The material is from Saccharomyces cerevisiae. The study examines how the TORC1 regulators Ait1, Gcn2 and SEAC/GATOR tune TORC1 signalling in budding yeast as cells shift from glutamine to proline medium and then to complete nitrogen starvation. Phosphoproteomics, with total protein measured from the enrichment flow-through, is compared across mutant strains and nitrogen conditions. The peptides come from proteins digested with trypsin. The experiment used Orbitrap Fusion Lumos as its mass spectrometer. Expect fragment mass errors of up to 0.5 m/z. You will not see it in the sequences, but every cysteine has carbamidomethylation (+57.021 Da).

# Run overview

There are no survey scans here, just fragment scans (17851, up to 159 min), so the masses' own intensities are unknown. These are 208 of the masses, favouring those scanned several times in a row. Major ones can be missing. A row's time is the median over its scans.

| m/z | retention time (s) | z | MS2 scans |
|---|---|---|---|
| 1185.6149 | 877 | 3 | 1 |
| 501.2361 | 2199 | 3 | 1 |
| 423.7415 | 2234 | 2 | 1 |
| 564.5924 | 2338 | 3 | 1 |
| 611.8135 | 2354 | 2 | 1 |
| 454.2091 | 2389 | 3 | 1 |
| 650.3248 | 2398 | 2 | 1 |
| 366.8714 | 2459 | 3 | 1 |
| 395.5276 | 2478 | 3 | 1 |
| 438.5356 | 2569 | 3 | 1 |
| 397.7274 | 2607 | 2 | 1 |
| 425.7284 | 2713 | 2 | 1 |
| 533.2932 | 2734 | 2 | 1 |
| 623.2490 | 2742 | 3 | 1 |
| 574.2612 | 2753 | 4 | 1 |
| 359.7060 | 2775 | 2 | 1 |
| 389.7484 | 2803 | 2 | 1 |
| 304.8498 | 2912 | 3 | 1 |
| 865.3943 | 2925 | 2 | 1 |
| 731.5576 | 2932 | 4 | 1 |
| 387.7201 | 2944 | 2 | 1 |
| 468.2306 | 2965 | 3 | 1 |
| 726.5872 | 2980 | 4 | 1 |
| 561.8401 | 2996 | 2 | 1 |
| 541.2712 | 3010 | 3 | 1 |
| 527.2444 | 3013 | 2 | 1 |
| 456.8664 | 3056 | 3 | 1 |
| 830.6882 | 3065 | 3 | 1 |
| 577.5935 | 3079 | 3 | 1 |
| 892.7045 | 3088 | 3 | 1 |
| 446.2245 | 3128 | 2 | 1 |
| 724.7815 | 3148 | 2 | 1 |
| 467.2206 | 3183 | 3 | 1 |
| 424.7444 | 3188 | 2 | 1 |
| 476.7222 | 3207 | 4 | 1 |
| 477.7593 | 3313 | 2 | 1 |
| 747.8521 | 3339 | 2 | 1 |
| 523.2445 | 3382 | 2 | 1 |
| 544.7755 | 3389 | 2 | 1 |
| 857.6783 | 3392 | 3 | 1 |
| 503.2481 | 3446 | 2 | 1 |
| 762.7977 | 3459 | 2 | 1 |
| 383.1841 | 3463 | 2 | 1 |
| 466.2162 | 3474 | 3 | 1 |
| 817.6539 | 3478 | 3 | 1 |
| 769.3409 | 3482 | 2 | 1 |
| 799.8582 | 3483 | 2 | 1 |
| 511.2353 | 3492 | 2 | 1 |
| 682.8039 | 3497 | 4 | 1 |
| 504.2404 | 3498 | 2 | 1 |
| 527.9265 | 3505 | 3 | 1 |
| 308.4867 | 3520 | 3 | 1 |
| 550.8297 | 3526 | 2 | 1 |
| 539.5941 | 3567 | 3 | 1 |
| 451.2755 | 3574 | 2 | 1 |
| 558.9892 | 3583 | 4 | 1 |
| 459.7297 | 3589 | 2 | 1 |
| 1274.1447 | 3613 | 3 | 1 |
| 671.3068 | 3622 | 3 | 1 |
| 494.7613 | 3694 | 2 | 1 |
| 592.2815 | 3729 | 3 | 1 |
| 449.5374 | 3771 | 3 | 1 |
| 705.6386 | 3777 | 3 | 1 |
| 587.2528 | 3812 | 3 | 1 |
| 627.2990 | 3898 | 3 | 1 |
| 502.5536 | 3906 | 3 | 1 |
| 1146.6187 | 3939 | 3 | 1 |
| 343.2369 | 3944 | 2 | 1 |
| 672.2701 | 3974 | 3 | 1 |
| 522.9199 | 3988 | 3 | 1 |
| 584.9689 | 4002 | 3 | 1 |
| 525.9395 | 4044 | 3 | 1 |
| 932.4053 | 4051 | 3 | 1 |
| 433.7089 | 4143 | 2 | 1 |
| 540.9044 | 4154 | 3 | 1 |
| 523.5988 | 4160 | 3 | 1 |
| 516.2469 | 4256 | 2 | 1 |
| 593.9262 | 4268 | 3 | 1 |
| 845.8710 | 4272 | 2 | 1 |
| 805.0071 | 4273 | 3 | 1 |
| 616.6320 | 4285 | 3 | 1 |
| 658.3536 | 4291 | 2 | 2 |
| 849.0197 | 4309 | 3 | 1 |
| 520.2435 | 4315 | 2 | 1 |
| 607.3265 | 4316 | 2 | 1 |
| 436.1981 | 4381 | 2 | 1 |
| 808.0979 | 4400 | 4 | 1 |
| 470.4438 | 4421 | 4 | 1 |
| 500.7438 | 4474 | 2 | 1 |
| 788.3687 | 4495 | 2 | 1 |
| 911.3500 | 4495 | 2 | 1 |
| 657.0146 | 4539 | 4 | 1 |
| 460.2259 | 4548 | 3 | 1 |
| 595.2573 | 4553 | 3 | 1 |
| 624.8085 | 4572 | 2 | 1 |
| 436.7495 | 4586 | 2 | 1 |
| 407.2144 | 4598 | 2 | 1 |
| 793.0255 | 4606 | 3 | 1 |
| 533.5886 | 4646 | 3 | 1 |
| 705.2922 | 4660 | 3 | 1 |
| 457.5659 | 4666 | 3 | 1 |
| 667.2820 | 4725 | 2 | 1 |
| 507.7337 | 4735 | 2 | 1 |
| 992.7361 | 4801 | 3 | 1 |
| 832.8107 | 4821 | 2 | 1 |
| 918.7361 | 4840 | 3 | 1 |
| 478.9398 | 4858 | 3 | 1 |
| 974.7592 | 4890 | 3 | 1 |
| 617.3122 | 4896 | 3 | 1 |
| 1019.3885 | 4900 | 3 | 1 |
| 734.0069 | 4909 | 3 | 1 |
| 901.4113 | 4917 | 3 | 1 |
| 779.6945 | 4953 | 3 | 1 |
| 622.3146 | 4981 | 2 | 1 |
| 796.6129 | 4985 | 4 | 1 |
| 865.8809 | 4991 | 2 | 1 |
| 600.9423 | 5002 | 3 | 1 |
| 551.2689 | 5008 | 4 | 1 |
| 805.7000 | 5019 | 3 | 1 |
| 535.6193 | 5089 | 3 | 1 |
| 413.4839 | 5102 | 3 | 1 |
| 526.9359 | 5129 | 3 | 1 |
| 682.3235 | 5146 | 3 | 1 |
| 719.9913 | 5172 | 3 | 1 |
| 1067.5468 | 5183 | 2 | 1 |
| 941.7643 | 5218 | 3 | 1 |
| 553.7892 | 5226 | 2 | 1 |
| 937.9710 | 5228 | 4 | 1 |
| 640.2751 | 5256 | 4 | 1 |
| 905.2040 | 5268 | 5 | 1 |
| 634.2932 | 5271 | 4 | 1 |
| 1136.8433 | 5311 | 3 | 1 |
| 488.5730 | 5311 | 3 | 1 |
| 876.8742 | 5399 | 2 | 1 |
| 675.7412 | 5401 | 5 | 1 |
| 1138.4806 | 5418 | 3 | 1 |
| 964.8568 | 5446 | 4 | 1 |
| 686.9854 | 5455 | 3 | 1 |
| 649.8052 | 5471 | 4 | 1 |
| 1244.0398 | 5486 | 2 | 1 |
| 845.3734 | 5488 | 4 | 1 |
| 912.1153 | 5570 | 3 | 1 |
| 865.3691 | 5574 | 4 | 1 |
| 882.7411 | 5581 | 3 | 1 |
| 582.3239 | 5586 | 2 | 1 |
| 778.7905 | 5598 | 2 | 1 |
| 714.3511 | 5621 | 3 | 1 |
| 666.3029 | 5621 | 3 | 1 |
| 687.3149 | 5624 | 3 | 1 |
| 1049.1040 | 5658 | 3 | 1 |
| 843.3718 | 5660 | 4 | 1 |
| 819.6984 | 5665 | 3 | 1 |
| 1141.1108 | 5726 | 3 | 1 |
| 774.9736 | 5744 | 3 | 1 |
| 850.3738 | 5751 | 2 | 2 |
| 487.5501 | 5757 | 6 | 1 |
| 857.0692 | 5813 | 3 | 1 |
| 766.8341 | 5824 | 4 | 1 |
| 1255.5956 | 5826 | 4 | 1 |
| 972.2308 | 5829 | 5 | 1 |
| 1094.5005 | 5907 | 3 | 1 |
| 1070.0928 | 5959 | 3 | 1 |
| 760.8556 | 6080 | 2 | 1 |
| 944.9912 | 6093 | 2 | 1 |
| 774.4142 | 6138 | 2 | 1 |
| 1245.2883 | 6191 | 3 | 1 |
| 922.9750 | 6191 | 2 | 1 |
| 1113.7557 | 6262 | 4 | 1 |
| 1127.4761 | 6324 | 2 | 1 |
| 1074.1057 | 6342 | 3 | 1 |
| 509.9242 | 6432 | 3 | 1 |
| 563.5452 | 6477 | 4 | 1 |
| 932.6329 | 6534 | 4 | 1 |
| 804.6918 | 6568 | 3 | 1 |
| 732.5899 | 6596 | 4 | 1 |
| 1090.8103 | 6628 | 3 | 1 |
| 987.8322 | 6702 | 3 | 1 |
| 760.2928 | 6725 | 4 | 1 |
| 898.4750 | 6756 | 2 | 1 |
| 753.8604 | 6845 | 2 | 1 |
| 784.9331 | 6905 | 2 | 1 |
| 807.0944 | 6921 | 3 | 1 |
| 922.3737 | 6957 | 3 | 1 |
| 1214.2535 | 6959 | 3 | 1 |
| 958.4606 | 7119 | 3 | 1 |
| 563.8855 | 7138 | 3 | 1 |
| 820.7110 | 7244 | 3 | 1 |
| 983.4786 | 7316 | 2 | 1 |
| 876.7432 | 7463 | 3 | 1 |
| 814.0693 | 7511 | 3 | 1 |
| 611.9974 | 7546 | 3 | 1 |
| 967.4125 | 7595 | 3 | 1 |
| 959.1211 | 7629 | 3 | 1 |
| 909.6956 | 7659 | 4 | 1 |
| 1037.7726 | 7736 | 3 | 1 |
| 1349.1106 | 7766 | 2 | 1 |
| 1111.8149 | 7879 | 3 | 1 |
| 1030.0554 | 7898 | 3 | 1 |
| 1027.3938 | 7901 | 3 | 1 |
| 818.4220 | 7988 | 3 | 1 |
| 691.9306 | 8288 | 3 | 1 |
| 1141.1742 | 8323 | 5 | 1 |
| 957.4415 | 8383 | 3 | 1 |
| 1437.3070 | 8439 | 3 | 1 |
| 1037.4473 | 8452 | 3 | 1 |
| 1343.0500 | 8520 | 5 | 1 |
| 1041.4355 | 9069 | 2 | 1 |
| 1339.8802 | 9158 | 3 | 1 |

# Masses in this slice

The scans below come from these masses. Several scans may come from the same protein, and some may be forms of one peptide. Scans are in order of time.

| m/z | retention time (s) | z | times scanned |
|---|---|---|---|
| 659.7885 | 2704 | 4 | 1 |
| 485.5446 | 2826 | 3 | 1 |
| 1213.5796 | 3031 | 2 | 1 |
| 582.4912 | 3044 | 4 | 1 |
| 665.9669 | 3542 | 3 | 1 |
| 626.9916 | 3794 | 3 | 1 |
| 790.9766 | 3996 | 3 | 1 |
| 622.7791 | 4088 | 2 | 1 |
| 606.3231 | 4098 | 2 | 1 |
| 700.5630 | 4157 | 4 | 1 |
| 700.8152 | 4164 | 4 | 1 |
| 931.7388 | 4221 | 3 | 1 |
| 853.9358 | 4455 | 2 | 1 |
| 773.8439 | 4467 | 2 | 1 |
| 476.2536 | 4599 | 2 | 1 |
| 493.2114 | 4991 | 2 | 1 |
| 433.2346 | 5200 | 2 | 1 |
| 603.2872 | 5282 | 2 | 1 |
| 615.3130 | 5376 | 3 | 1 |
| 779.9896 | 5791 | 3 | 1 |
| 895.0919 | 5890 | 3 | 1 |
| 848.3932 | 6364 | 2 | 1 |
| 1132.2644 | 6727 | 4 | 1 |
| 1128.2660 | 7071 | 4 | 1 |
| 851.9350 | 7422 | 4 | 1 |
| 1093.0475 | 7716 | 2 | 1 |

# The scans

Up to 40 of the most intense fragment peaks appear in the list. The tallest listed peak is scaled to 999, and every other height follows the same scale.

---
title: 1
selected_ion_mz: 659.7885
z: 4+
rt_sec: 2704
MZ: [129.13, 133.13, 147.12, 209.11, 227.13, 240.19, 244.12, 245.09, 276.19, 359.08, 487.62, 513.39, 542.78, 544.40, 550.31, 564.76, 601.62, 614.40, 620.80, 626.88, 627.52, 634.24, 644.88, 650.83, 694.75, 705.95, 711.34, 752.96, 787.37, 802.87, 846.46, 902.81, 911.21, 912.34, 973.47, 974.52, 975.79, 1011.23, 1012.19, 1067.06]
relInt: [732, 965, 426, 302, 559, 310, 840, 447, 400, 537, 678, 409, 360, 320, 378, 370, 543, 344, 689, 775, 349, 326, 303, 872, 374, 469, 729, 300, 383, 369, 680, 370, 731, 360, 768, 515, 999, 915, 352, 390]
Explained peaks: 129.13: y1-H2O; 147.12: y1; 244.12: b2; 276.19: y2; 359.08: b3; 564.76: y15 3+; 634.24: y5; 650.83: y17 3+; 694.75: y12 2+; 846.46: y15 2+; 911.21: y16 2+; 973.47: y8; 974.52: y8 isotope; 975.79: y17 2+; 1011.23: y18 2+
Candidate sequences:
1. DQDEQAEETSDKSEAPNKNDEEK (very high, 99%)
From: Ran-specific GTPase-activating protein 2 (YRB2, P40517)

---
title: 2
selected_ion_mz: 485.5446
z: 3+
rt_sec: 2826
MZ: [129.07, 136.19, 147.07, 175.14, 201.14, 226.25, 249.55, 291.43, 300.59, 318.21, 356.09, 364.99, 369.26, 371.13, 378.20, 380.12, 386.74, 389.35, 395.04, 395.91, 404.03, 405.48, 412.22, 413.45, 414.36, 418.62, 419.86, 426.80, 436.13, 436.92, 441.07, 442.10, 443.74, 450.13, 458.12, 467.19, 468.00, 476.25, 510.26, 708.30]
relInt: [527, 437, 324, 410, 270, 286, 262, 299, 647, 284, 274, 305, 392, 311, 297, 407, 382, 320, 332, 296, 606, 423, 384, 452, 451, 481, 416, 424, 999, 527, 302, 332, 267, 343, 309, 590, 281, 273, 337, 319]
Explained peaks: 136.19: immonium Y; 175.14: y1; 426.80: y8 2+; 510.26: y4; 708.30: y6
Candidate sequences:
1. S[Phospho]QYGSGSPTPTHR (moderate, 75%)
2. SQY[Phospho]GSGSPTPTHR (very low, 5%)
3. SQYGSGS[Phospho]PTPTHR (very low, 5%)
Localization is not certain.
From: Uncharacterized vacuolar membrane protein YNL115C (YNL115C, P53925) (or a close relative)

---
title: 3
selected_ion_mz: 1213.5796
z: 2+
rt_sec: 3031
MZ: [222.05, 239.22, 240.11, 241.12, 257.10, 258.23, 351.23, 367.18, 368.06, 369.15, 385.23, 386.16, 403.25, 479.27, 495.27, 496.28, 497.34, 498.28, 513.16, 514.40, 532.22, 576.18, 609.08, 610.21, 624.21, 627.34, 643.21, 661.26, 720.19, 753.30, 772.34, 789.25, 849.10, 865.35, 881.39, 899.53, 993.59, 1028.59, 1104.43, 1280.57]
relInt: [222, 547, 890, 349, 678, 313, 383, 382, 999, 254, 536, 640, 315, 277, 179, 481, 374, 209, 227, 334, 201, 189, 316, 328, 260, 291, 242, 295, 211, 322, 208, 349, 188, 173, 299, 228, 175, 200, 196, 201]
Explained peaks: 240.11: b2-NH3; 257.10: b2; 367.18: b3-H2O; 368.06: b3-NH3; 369.15: b3-NH3 isotope; 385.23: b3 or y3-H2O; 386.16: y3-NH3; 403.25: y3; 495.27: b4-H2O; 496.28: b4-NH3; 513.16: b4; 532.22: y4; 624.21: b5-NH3; 643.21: y5-H2O; 661.26: y5; 753.30: b6-NH3; 772.34: y6-NH3; 789.25: y6; 881.39: b7-NH3; 993.59: b8-H2O
Candidate sequences:
1. QQQQQEQLQQNQQQEEQQK (high, 90%)
From: Coenzyme A biosynthesis protein 3 (CAB3, P36076)

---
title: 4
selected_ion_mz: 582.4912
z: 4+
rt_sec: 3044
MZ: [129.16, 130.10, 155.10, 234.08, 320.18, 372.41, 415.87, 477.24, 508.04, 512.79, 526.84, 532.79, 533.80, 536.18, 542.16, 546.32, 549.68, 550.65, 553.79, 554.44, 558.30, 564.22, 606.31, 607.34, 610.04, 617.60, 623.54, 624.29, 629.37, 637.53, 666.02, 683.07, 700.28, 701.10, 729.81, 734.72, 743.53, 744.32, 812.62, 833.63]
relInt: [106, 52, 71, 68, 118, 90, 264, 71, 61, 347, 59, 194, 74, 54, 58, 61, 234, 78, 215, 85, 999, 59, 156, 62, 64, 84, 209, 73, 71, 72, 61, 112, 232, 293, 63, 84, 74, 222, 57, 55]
Explained peaks: 129.16: y1-H2O; 234.08: y2; 320.18: b3-H3PO4; 372.41: y6 2+; 415.87: y7 2+; 477.24: y4; 558.30: precursor-H3PO4 4+; 564.22: b5-H3PO4; 606.31: y5; 607.34: y5 isotope; 623.54: b16-H3PO4 3+; 683.07: b11-H2O 2+ or y17 3+; 700.28: b12-H3PO4 2+; 743.53: y6; 812.62: b14-H3PO4 2+; 833.63: y14 2+
Candidate sequences:
1. S[Phospho]IHDESNFERSDSHEDQSK (moderate, 65%)
2. SIHDESNFERS[Phospho]DSHEDQSK (very low, 15%)
3. SIHDES[Phospho]NFERSDSHEDQSK (very low, 15%)
Localization is not certain.
From: Coenzyme A biosynthesis protein 3 (CAB3, P36076)

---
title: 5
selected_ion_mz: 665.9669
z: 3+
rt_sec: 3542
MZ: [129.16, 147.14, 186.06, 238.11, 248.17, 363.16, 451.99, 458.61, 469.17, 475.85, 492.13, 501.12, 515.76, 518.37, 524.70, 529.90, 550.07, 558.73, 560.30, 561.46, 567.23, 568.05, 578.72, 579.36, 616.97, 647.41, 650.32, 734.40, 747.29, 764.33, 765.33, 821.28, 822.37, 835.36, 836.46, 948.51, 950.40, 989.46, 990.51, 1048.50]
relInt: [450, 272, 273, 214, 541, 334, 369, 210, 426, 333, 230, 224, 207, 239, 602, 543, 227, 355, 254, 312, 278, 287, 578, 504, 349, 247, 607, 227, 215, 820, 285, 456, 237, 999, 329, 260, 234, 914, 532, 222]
Explained peaks: 129.16: y1-H2O; 147.14: y1; 248.17: y2; 363.16: y3; 475.85: b9-H3PO4 2+; 492.13: y4; 515.76: b9-H2O 2+; 524.70: b9 2+; 567.23: b5; 568.05: b11-H3PO4 2+; 579.36: y5; 616.97: b11 2+; 650.32: y6; 747.29: y7-NH3; 764.33: y7; 765.33: y7 isotope; 835.36: y8; 836.46: y8 isotope; 948.51: y9; 950.40: b9-H3PO4; 1048.50: b9
Candidate sequences:
1. DKVHSGS[Phospho]EQLANASEDTK (low, 60%)
2. DKVHS[Phospho]GSEQLANASEDTK (very low, 35%)
Localization is not certain.
From: Ran-specific GTPase-activating protein 2 (YRB2, P40517)

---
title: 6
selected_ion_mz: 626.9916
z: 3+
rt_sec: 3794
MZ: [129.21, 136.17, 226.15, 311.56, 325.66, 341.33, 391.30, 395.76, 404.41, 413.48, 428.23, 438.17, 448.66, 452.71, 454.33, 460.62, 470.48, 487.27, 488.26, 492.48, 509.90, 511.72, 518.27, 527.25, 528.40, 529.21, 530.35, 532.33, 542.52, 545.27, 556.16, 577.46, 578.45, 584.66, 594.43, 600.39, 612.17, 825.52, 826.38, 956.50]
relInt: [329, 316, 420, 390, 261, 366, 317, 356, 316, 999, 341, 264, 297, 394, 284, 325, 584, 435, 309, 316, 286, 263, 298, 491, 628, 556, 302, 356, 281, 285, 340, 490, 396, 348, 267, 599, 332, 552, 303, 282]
Explained peaks: 129.21: a1 or y1-H2O; 413.48: y7 2+; 470.48: y8 2+; 487.27: y4; 527.25: b10-H3PO4 2+; 542.52: y15-H3PO4 3+; 594.43: precursor-H3PO4 3+; 600.39: y5; 825.52: y7; 826.38: y7 isotope; 956.50: b9-H3PO4
Candidate sequences:
1. RKSSS[Phospho]QEGNPQLVQLK (very low, 35%)
2. RKSS[Phospho]SQEGNPQLVQLK (very low, 30%)
3. RKS[Phospho]SSQEGNPQLVQLK (very low, 25%)
Localization is not certain.
From: Uncharacterized protein YBR197C (YBR197C, P38306)

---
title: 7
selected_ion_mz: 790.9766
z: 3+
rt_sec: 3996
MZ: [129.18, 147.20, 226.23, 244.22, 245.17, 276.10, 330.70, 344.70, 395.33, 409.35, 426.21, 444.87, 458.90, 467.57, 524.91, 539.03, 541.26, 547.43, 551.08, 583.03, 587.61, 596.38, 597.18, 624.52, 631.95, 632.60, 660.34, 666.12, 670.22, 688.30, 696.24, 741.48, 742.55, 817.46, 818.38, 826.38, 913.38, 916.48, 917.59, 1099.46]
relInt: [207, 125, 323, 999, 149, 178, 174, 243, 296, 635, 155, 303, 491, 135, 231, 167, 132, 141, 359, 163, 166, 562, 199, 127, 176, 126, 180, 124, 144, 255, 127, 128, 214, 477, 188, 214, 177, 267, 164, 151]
Explained peaks: 129.18: a2 or y1-H2O; 147.20: y1; 226.23: y2-H2O; 244.22: y2; 276.10: b5 2+; 344.70: b6 2+; 409.35: b7 2+; 426.21: y4-H3PO4; 444.87: b12-H3PO4 3+; 458.90: b8 2+; 539.03: b9 2+; 541.26: y5-H3PO4; 551.08: b5; 596.38: b10 2+; 631.95: b11 2+; 660.34: a6; 670.22: b6-H2O; 688.30: b6; 742.55: b19 3+; 817.46: b7; 818.38: b7 isotope; 916.48: b8; 917.59: b8 isotope
Candidate sequences:
1. VGQHEHEVCDAS[Phospho]DSTDS[Phospho]IPK (low, 40%)
2. VGQHEHEVCDASDS[Phospho]TDS[Phospho]IPK (very low, 30%)
3. VGQHEHEVCDAS[Phospho]DS[Phospho]TDSIPK (very low, 15%)
4. VGQHEHEVCDASDST[Phospho]DS[Phospho]IPK (very low, 10%)
Localization is not certain.
From: Trafficking protein particle complex III-specific subunit 85 (TRS85, P46944)

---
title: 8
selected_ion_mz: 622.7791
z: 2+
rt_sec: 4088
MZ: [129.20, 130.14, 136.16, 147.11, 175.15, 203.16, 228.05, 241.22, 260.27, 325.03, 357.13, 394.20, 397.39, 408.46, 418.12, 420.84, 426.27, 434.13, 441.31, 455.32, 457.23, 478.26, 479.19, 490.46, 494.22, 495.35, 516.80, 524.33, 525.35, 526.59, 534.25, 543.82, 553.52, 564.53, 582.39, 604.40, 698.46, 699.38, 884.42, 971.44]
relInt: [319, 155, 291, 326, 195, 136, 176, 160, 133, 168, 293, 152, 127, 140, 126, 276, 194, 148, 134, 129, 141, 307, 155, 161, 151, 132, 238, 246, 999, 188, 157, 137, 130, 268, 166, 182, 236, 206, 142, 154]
Explained peaks: 129.20: y1-H2O; 147.11: y1; 260.27: y2; 357.13: y3; 426.27: y4-H3PO4; 524.33: y4; 698.46: y6; 884.42: y8; 971.44: y9
Candidate sequences:
1. DGTSSVSSS[Phospho]PIK (high, 90%)
2. DGTSSVS[Phospho]SSPIK (very low, 5%)
Localization is not certain.
From: Transcriptional factor SWI5 (SWI5, P08153)

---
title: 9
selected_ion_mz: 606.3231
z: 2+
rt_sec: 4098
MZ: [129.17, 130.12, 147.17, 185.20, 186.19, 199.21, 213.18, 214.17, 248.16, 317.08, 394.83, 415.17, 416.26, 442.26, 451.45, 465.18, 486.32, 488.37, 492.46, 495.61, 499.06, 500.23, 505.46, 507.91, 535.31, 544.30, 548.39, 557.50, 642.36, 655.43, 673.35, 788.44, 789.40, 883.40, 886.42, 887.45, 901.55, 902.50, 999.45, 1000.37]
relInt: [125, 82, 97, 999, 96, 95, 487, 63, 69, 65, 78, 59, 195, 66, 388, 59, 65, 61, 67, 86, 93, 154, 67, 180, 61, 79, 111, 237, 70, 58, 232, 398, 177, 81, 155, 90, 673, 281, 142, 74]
Explained peaks: 129.17: y1-H2O; 147.17: y1; 185.20: a2; 213.18: b2; 248.16: y2; 317.08: y3-H3PO4; 394.83: y7-H3PO4 2+; 415.17: y3; 416.26: y4-H3PO4; 451.45: y8-H3PO4 2+; 500.23: y8 2+; 507.91: y9-H3PO4 2+; 544.30: y5-H3PO4; 557.50: precursor-H3PO4 2+; 642.36: y5; 673.35: y6-H3PO4; 788.44: y7-H3PO4; 789.40: y7-H3PO4 isotope; 886.42: y7; 887.45: y7 isotope; 901.55: y8-H3PO4; 902.50: y8-H3PO4 isotope; 999.45: y8; 1000.37: y8 isotope
Candidate sequences:
1. VIIDEKVS[Phospho]TK (high, 85%)
2. VIIDEKVST[Phospho]K (very low, 15%)
Localization is not certain.
From: Oligopeptide transporter 2 (OPT2, Q06593)

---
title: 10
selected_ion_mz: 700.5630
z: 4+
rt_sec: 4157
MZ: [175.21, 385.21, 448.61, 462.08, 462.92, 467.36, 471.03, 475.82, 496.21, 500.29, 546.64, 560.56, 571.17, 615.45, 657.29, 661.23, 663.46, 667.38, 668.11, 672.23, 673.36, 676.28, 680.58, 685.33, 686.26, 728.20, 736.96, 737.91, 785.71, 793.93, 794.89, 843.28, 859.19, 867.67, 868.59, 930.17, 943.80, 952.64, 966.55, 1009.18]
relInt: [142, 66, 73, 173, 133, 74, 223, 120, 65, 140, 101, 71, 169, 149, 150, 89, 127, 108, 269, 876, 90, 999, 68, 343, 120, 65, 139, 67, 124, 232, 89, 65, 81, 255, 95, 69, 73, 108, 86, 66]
Explained peaks: 175.21: y1; 385.21: b3; 448.61: y11 3+; 496.21: y8 2+; 500.29: b4; 571.17: b5 or b15-H3PO4 3+; 615.45: b11-H3PO4 2+ or y10 2+; 657.29: a6; 663.46: y11-H2O 2+; 667.38: b6-H2O; 668.11: y16 3+; 672.23: y11 2+; 676.28: precursor-H3PO4 4+; 685.33: b6; 686.26: b6 isotope; 736.96: y12 2+ or b13-H3PO4 2+; 785.71: b13 2+ or b20 3+; 793.93: y13 2+; 843.28: b22-H3PO4 3+; 867.67: y14 2+; 952.64: y16-H3PO4 2+; 1009.18: y17-H3PO4 2+
Candidate sequences:
1. RIDDANIS[Phospho]TFNENHTNSTENRDR (low, 55%)
2. RIDDANIST[Phospho]FNENHTNSTENRDR (low, 40%)
Localization is not certain.
From: Uncharacterized vacuolar membrane protein YNL115C (YNL115C, P53925) (or a close relative)

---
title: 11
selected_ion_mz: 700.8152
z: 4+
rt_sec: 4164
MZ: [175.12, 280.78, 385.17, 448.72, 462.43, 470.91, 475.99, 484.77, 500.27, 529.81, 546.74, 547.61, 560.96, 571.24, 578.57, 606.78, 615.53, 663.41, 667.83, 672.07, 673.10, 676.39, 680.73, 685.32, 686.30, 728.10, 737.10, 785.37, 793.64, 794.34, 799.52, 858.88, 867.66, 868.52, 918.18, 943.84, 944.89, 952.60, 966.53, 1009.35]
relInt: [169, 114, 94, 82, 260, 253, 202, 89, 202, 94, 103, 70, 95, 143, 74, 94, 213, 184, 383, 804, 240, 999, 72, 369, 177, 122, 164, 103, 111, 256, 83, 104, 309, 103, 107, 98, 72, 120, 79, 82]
Explained peaks: 175.12: y1; 280.78: y4 2+; 385.17: b3; 448.72: y11 3+; 484.77: b9-H3PO4 2+; 500.27: b4; 529.81: y13 3+; 546.74: y9 2+; 571.24: b5; 578.57: y14 3+; 615.53: b11-H3PO4 2+ or y10 2+; 663.41: y11-H2O 2+; 672.07: y11 2+ or b18-H3PO4 3+; 676.39: precursor-H3PO4 4+; 685.32: b6; 686.30: b6 isotope; 737.10: y12 2+ or b13-H3PO4 2+; 794.34: y13 2+; 867.66: y14 2+; 918.18: y15 2+; 952.60: y16-H3PO4 2+
Candidate sequences:
1. RIDDANIS[Phospho]TFNENHTNSTENRDR with an M+1 precursor (moderate, 65%)
2. RIDDANIST[Phospho]FNENHTNSTENRDR with an M+1 precursor (very low, 30%)
Localization is not certain.
From: Uncharacterized vacuolar membrane protein YNL115C (YNL115C, P53925) (or a close relative)

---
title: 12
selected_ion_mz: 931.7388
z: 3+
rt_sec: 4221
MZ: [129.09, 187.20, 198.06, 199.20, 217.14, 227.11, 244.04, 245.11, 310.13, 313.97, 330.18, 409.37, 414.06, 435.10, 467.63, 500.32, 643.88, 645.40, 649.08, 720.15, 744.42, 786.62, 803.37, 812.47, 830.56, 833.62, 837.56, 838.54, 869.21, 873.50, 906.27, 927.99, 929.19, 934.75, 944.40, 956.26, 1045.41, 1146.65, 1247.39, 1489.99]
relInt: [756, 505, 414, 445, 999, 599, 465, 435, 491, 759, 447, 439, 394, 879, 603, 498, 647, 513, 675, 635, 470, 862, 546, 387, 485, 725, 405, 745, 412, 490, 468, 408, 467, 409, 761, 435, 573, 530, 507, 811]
Explained peaks: no assignments
Candidate sequences: unassigned

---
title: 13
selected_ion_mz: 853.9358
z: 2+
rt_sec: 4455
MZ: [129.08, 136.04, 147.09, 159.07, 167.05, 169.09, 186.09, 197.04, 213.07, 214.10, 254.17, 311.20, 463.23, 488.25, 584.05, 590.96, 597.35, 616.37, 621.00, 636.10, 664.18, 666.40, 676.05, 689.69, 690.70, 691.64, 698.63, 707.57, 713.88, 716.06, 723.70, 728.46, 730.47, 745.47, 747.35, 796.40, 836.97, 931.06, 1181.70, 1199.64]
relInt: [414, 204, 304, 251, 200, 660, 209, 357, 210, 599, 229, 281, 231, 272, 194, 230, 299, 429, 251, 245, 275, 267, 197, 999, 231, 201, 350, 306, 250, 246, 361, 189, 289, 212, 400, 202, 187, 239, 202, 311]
Explained peaks: 129.08: y1-H2O; 147.09: y1; 186.09: a2; 197.04: b2-NH3; 214.10: b2; 311.20: b3; 488.25: y4; 616.37: y5; 621.00: y10 2+; 698.63: y13-H3PO4 2+ or y12 2+; 745.47: y6; 747.35: y13 2+; 1199.64: y11-H3PO4
Candidate sequences:
1. VNPVGSS[Phospho]KLEQNNIK (low, 60%)
2. VNPVGS[Phospho]SKLEQNNIK (very low, 35%)
Localization is not certain.
From: Putative serine/threonine-protein kinase YPL150W (YPL150W, Q12152)

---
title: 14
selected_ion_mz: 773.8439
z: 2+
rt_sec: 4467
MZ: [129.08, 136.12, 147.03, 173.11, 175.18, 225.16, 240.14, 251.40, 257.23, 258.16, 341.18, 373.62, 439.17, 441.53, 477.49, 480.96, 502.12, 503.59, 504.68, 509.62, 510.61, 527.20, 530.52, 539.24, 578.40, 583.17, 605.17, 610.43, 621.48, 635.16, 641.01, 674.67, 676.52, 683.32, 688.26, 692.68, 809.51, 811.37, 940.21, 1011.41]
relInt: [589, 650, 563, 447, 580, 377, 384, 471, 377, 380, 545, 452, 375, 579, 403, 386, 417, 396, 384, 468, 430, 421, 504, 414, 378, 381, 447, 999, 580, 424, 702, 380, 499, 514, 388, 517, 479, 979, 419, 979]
Explained peaks: 136.12: immonium Y; 175.18: y1; 240.14: b3-H2O; 258.16: b3; 683.32: y5; 811.37: y7; 1011.41: y9
Candidate sequences:
1. GTVDYAEGAEYSER (very high, 98%)
From: Oligopeptide transporter 2 (OPT2, Q06593)

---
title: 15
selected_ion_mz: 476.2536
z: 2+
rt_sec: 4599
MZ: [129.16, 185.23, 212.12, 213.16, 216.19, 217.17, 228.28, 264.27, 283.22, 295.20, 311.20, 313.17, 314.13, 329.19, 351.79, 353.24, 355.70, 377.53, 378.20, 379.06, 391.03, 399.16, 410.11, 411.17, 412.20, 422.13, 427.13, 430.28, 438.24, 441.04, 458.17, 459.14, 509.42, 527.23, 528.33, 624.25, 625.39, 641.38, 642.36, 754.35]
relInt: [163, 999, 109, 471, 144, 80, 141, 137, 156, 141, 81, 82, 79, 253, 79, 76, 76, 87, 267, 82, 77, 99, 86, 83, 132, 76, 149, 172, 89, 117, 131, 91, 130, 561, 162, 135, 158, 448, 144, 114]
Explained peaks: 129.16: y1-H2O; 185.23: a2; 213.16: b2; 216.19: y2-H3PO4; 313.17: y5 2+; 329.19: y3-H3PO4; 410.11: y3-NH3; 427.13: y3; 430.28: y4-H3PO4; 527.23: y5-H3PO4; 625.39: y5; 641.38: y6-H3PO4; 642.36: y6-H3PO4 isotope; 754.35: y7-H3PO4
Candidate sequences:
1. VLNPTLS[Phospho]K (high, 90%)
2. VLNPT[Phospho]LSK (very low, 10%)
Localization is not certain.
From: Putative serine/threonine-protein kinase YPL150W (YPL150W, Q12152)

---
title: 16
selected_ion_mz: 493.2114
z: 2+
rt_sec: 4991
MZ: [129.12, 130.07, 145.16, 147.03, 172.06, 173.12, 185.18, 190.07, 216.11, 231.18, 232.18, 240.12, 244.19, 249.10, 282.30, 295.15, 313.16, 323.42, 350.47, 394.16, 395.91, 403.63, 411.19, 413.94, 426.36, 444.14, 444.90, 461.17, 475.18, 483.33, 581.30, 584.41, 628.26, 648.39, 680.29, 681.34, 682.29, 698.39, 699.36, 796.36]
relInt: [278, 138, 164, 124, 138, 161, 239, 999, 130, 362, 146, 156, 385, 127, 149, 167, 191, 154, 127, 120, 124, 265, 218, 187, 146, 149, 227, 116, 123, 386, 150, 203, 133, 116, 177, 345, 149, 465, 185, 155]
Explained peaks: 129.12: y1-H2O; 147.03: y1; 190.07: b1; 244.19: y2; 313.16: y3-H3PO4; 394.16: y3-NH3; 411.19: y3; 426.36: y4-H3PO4; 483.33: y5-H3PO4; 581.30: y5; 584.41: y6-H3PO4; 682.29: y6; 698.39: y7-H3PO4; 699.36: y7-H3PO4 isotope; 796.36: y7
Candidate sequences:
1. [Acetyl]-M[Oxidation]NTGIS[Phospho]PK (very high, 99%)
From: Intrastrand cross-link recognition protein (IXR1, P33417)

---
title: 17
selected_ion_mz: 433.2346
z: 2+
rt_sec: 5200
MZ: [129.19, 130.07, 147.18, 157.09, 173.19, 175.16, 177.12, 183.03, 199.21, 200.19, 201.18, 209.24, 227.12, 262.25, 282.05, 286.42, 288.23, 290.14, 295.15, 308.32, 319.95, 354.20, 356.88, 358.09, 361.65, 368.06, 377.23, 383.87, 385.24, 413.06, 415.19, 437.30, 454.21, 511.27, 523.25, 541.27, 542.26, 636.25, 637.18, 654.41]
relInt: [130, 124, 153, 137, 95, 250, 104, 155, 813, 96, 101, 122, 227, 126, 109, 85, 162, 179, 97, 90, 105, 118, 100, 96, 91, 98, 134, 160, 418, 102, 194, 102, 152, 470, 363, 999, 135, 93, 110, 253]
Explained peaks: 157.09: y1-H2O; 175.16: y1; 199.21: a2; 209.24: b2-H2O; 227.12: b2; 288.23: y2; 385.24: y3; 454.21: y4-H3PO4; 541.27: y5-H3PO4; 542.26: y5-H3PO4 isotope; 654.41: y6-H3PO4
Candidate sequences:
1. LLSS[Phospho]PLR (high, 85%)
2. LLS[Phospho]SPLR (very low, 15%)
Localization is not certain.
From: Protein NBA1 (NBA1, Q08229)

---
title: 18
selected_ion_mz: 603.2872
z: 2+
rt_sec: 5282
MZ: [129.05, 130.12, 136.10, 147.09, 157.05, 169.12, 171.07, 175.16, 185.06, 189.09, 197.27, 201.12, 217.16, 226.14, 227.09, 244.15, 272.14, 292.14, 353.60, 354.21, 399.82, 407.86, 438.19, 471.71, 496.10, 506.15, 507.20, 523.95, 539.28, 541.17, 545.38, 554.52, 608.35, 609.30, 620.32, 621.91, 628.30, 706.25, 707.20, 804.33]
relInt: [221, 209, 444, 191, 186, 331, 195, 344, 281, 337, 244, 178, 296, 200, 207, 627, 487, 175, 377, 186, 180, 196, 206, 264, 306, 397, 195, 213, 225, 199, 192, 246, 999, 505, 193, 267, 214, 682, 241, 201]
Explained peaks: 157.05: y1-H2O; 175.16: y1; 189.09: a2; 217.16: b2; 272.14: y2; 353.60: y6 2+; 496.10: y4; 554.52: precursor-H3PO4 2+; 608.35: y6-H3PO4; 609.30: y5; 706.25: y6; 707.20: y6 isotope; 804.33: y8-H3PO4
Candidate sequences:
1. SESPVPLGS[Phospho]PR (very high, 99%)
From: Mitochondrial-processing peptidase subunit beta (MAS1, P10507)

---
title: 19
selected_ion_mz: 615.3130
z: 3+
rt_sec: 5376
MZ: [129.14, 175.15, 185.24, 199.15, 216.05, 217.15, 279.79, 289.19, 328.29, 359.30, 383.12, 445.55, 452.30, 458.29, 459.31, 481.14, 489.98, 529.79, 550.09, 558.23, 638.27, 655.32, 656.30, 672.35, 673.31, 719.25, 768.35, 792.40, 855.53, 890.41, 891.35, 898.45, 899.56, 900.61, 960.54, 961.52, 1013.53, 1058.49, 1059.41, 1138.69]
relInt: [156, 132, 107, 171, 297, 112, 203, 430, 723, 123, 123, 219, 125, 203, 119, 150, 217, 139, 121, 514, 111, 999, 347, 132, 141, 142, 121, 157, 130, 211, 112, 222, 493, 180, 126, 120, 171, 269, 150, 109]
Explained peaks: 175.15: y1; 199.15: a2; 279.79: y5 2+; 289.19: y2; 328.29: y6 2+; 452.30: b4-H3PO4; 489.98: b10-H3PO4 2+; 529.79: b10-H2O 2+; 558.23: y5; 638.27: y6-NH3; 655.32: y6; 656.30: y6 isotope; 672.35: b14-H3PO4 2+; 768.35: y7; 792.40: b8-H3PO4; 855.53: y8; 890.41: b8; 891.35: b8 isotope; 1058.49: b10-H2O; 1059.41: b10-H2O isotope
Candidate sequences:
1. LLRS[Phospho]PAGDVSLPPGDNR (very high, 99%)
From: Protein NBA1 (NBA1, Q08229)

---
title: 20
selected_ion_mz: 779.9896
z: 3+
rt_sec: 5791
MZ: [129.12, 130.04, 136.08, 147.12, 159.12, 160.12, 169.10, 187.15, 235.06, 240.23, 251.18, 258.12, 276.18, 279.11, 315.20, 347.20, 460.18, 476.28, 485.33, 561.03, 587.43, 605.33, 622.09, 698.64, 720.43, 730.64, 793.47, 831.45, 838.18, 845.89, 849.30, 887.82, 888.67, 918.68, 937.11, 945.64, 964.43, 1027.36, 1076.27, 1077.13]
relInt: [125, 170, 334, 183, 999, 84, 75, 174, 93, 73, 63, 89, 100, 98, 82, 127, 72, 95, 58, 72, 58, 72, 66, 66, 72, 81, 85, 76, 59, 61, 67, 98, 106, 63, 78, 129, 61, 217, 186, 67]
Explained peaks: 129.12: y1-H2O; 136.08: immonium Y; 147.12: y1; 159.12: a2; 169.10: b2-H2O; 187.15: b2; 258.12: y2-H2O; 276.18: y2; 347.20: y3; 476.28: y4; 587.43: y5-H2O; 605.33: y5; 720.43: y6; 849.30: y7; 887.82: y14 2+ or y15-H3PO4 2+; 937.11: y15 2+; 945.64: y16-H3PO4 2+; 964.43: y8; 1076.27: y17 2+
Candidate sequences:
1. SVYDVLRT[Phospho]EDDDEDEEAEK with an M+1 precursor (high, 95%)
From: Eukaryotic translation initiation factor 4B (TIF3, P34167)

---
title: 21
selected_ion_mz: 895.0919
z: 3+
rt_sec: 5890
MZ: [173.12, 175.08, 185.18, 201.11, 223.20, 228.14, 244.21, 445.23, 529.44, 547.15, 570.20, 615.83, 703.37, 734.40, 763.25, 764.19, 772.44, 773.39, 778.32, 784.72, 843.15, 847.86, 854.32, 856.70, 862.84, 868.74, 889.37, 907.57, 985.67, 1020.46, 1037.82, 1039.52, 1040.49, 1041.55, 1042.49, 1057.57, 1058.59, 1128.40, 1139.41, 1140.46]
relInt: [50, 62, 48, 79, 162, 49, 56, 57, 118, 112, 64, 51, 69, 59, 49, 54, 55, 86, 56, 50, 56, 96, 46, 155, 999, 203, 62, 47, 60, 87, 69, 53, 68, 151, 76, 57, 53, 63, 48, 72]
Explained peaks: 223.20: y3 2+; 445.23: y3; 529.44: y9 2+; 547.15: b5; 570.20: b9 2+; 615.83: y11 2+; 773.39: y14 2+; 985.67: y17 2+; 1020.46: y18-H3PO4 2+; 1039.52: y9-H2O; 1040.49: y9-NH3; 1041.55: b9-H3PO4; 1042.49: b9-H3PO4 isotope; 1057.57: y9; 1139.41: b9
Candidate sequences:
1. SSRTDS[Phospho]FYDITTATPVVTTDNRR (low, 60%)
2. S[Phospho]SRTDSFYDITTATPVVTTDNRR (very low, 10%)
3. SS[Phospho]RTDSFYDITTATPVVTTDNRR (very low, 5%)
4. SSRT[Phospho]DSFYDITTATPVVTTDNRR (very low, 5%)
Localization is not certain.
From: Putative serine/threonine-protein kinase YPL150W (YPL150W, Q12152)

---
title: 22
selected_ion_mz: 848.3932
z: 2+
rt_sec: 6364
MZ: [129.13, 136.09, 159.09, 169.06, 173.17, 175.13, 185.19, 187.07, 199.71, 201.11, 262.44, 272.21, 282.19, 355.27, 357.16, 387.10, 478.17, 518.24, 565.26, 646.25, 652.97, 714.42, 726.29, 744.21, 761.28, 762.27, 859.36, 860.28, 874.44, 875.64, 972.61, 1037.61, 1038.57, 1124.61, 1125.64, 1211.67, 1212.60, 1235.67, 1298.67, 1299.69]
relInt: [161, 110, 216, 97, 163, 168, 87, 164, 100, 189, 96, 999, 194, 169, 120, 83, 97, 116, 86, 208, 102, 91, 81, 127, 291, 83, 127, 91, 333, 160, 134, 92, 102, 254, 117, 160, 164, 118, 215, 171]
Explained peaks: 136.09: immonium Y; 159.09: a2; 169.06: b2-H2O; 175.13: y1; 187.07: b2; 272.21: y2 or a3; 282.19: b3-H2O; 355.27: y3-H3PO4; 387.10: b4; 518.24: y4-H3PO4; 646.25: y5-H3PO4 or y10-H2O 2+; 726.29: y5-H2O; 744.21: y5; 761.28: y6-H3PO4; 762.27: y6-H3PO4 isotope; 859.36: y6; 874.44: y7-H3PO4; 1037.61: y8-H3PO4; 1124.61: y9-H3PO4; 1125.64: y9-H3PO4 isotope; 1211.67: y10-H3PO4; 1298.67: y11-H3PO4; 1299.69: y11-H3PO4 isotope
Candidate sequences:
1. VSLSSSYIDQYT[Phospho]PR (very high, 99%)
From: Transcriptional factor SWI5 (SWI5, P08153)

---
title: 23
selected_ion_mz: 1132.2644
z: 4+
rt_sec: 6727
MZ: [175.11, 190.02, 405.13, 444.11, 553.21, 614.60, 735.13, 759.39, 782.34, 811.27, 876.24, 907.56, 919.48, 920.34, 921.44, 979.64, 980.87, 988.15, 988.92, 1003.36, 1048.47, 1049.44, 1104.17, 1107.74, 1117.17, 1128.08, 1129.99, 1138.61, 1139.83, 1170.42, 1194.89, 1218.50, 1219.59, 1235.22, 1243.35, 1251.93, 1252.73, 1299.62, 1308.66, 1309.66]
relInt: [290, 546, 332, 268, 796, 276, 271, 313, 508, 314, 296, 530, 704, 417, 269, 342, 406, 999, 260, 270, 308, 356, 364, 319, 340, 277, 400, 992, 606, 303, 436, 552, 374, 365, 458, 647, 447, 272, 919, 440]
Explained peaks: 175.11: y1; 190.02: b1; 405.13: b3; 444.11: b4-H2O; 553.21: y4; 614.60: b11-H3PO4 2+; 782.34: y6; 876.24: y14 2+; 907.56: b17-H3PO4 2+; 919.48: y7 or y15 2+; 988.15: y16 2+; 1048.47: y8; 1107.74: precursor-H3PO4 4+; 1128.08: precursor-H2O 4+; 1194.89: y20 2+; 1218.50: y10; 1219.59: y10 isotope; 1251.93: y21 2+
Candidate sequences:
1. [Acetyl]-M[Oxidation]NTGIS[Phospho]PKQDDASNSNLLNIGQDHSLQYQGLEHNDSQYR (high, 85%)
From: Intrastrand cross-link recognition protein (IXR1, P33417)

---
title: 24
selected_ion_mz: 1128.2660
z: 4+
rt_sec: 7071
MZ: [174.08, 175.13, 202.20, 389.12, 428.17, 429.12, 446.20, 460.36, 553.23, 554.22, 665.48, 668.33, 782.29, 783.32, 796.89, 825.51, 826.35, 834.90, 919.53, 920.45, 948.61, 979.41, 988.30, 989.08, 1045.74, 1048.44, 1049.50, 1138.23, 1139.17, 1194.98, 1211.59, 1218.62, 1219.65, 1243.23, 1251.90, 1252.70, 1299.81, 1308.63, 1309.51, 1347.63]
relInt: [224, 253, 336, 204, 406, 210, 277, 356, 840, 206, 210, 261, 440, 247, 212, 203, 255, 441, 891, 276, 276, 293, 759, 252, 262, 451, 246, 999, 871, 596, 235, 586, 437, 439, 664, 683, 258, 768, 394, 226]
Relative to scan 23, the neutral mass is about 15.99 Da lighter. Recurring here: that scan's y1, y4, y6, y8, y10, y20 2+ and y21 2+. Shifted by that mass: scan 23's b1 to 174.08, b3 to 389.12.
Explained peaks: 174.08: b1; 175.13: y1; 389.12: b3; 428.17: b4-H2O; 446.20: b4; 460.36: y7 2+; 553.23: y4; 554.22: y4 isotope; 668.33: y5; 782.29: y6; 783.32: y6 isotope; 796.89: y20 3+; 834.90: b15 2+ or y21 3+; 919.53: y7; 920.45: y7 isotope; 948.61: b17 2+; 1045.74: y17 2+; 1048.44: y8; 1049.50: y8 isotope; 1138.23: y19 2+; 1194.98: y20 2+; 1218.62: y10; 1219.65: y10 isotope; 1251.90: y21 2+
Candidate sequences:
1. [Acetyl]-MNTGIS[Phospho]PKQDDASNSNLLNIGQDHSLQYQGLEHNDSQYR (low, 60%)
2. [Acetyl]-MNTGISPKQDDAS[Phospho]NSNLLNIGQDHSLQYQGLEHNDSQYR (very low, 15%)
3. [Acetyl]-MNTGISPKQDDASNS[Phospho]NLLNIGQDHSLQYQGLEHNDSQYR (very low, 15%)
Localization is not certain.
From: Intrastrand cross-link recognition protein (IXR1, P33417)

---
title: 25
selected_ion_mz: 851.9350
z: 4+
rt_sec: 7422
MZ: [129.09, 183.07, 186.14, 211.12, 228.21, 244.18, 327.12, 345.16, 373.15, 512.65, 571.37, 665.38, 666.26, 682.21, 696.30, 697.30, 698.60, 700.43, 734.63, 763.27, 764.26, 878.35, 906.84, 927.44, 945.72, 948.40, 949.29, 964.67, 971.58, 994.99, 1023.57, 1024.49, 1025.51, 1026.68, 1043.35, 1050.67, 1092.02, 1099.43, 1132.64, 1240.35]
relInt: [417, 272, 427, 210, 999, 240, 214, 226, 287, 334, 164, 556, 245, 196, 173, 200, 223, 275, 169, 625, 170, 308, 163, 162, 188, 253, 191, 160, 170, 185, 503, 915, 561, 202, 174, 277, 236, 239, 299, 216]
Explained peaks: 129.09: y1-H2O; 211.12: b2-NH3; 228.21: b2; 327.12: b3; 345.16: y3; 571.37: b5; 665.38: y7-H3PO4; 666.26: y6; 682.21: b6-NH3; 763.27: y7; 764.26: y7 isotope; 927.44: y18 2+; 945.72: y26 3+; 948.40: y9; 949.29: y9 isotope; 994.99: b18 2+; 1050.67: y21-H3PO4 2+; 1099.43: y21 2+; 1132.64: y22-H3PO4 2+; 1240.35: y24-H3PO4 2+
Candidate sequences:
1. INVEDQESEYSEKPLGLGIELLGKPGPS[Phospho]PTK (high, 90%)
From: Transcriptional factor SWI5 (SWI5, P08153)

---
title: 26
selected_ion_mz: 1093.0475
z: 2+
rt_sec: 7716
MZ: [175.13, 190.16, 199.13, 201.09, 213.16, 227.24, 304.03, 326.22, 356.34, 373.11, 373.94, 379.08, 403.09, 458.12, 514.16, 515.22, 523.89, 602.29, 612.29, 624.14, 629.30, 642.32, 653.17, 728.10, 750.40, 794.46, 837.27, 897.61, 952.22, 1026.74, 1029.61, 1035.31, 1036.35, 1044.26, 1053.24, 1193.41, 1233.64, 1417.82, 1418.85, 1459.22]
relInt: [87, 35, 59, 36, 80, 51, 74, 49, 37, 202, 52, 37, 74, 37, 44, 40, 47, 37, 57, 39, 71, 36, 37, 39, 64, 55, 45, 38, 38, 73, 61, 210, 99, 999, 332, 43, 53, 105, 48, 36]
Explained peaks: 175.13: y1; 373.11: b3-H3PO4; 373.94: b3-H3PO4 isotope; 403.09: y3; 514.16: y4-H2O; 612.29: y5-NH3; 629.30: y5; 750.40: b6-H2O; 837.27: a7; 952.22: b8; 1044.26: precursor-H3PO4 2+; 1233.64: y11; 1417.82: y13; 1418.85: y13 isotope
Candidate sequences:
1. RFS[Phospho]PSLPSAVSFTVPEVER (high, 85%)
From: Coenzyme A biosynthesis protein 3 (CAB3, P36076)

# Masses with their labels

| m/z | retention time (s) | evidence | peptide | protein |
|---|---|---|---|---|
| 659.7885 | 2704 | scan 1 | DQDEQAEETSDKSEAPNKNDEEK | YRB2 |
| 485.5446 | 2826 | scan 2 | S[Phospho]QYGSGSPTPTHR (site uncertain) | YNL115C (or a close relative) |
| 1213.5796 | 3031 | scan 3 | QQQQQEQLQQNQQQEEQQK | CAB3 |
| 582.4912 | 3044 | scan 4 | S[Phospho]IHDESNFERSDSHEDQSK (site uncertain) | CAB3 |
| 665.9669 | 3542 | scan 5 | DKVHSGS[Phospho]EQLANASEDTK (site uncertain) | YRB2 |
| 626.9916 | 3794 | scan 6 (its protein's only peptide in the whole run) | RKSSS[Phospho]QEGNPQLVQLK (site uncertain) | YBR197C (rests on one peptide) |
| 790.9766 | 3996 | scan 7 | VGQHEHEVCDAS[Phospho]DSTDS[Phospho]IPK (site uncertain) | TRS85 |
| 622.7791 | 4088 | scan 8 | DGTSSVSSS[Phospho]PIK (site uncertain) | SWI5 |
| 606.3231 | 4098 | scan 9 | VIIDEKVS[Phospho]TK (site uncertain) | OPT2 |
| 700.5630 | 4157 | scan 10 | RIDDANIS[Phospho]TFNENHTNSTENRDR (site uncertain) | YNL115C (or a close relative) |
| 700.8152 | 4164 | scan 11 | RIDDANIS[Phospho]TFNENHTNSTENRDR with an M+1 precursor (site uncertain) | YNL115C (or a close relative) |
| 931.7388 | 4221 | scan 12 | unassigned | - |
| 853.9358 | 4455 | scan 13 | VNPVGSS[Phospho]KLEQNNIK (site uncertain) | YPL150W |
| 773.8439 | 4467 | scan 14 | GTVDYAEGAEYSER | OPT2 |
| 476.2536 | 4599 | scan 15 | VLNPTLS[Phospho]K (site uncertain) | YPL150W |
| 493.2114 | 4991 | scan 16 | [Acetyl]-M[Oxidation]NTGIS[Phospho]PK | IXR1 |
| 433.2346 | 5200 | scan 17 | LLSS[Phospho]PLR (site uncertain) | NBA1 |
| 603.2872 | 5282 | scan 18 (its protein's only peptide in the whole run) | SESPVPLGS[Phospho]PR | MAS1 (rests on one peptide) |
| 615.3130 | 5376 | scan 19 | LLRS[Phospho]PAGDVSLPPGDNR | NBA1 |
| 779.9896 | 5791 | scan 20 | SVYDVLRT[Phospho]EDDDEDEEAEK with an M+1 precursor | TIF3 |
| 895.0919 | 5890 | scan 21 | SSRTDS[Phospho]FYDITTATPVVTTDNRR (site uncertain) | YPL150W |
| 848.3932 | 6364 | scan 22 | VSLSSSYIDQYT[Phospho]PR | SWI5 |
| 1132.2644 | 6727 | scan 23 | [Acetyl]-M[Oxidation]NTGIS[Phospho]PKQDDASNSNLLNIGQDHSLQYQGLEHNDSQYR | IXR1 |
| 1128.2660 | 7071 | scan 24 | [Acetyl]-MNTGIS[Phospho]PKQDDASNSNLLNIGQDHSLQYQGLEHNDSQYR (site uncertain) | IXR1 |
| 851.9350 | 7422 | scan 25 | INVEDQESEYSEKPLGLGIELLGKPGPS[Phospho]PTK | SWI5 |
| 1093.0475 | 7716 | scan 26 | RFS[Phospho]PSLPSAVSFTVPEVER | CAB3 |

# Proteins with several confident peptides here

- Scans 1 and 5: 2 peptides of Ran-specific GTPase-activating protein 2 (YRB2, P40517). These scans cover residues 39-61 and 175-192 of its 327 residues.
- Scans 2, 10 and 11: 2 peptides of Uncharacterized vacuolar membrane protein YNL115C (YNL115C, P53925). These scans cover residues 215-250 of its 644 residues. Each could also come from a close relative.
- Scans 3, 4 and 26: 3 peptides of Coenzyme A biosynthesis protein 3 (CAB3, P36076). These scans cover residues 42-60, 114-132 and 147-165 of its 571 residues.
- Scans 8, 22 and 25: 3 peptides of Transcriptional factor SWI5 (SWI5, P08153). These scans cover residues 349-379, 407-420 and 656-667 of its 709 residues.
- Scans 9 and 14: 2 peptides of Oligopeptide transporter 2 (OPT2, Q06593). These scans cover residues 9-32 of its 877 residues.
- Scans 13, 15 and 21: 3 peptides of Putative serine/threonine-protein kinase YPL150W (YPL150W, Q12152). These scans cover residues 2-16, 435-442 and 707-729 of its 901 residues.
- Scans 16, 23 and 24: 2 peptides of Intrastrand cross-link recognition protein (IXR1, P33417). These scans cover residues 1-39 of its 597 residues.
- Scans 17 and 19: 2 peptides of Protein NBA1 (NBA1, Q08229). These scans cover residues 63-79 and 191-197 of its 501 residues.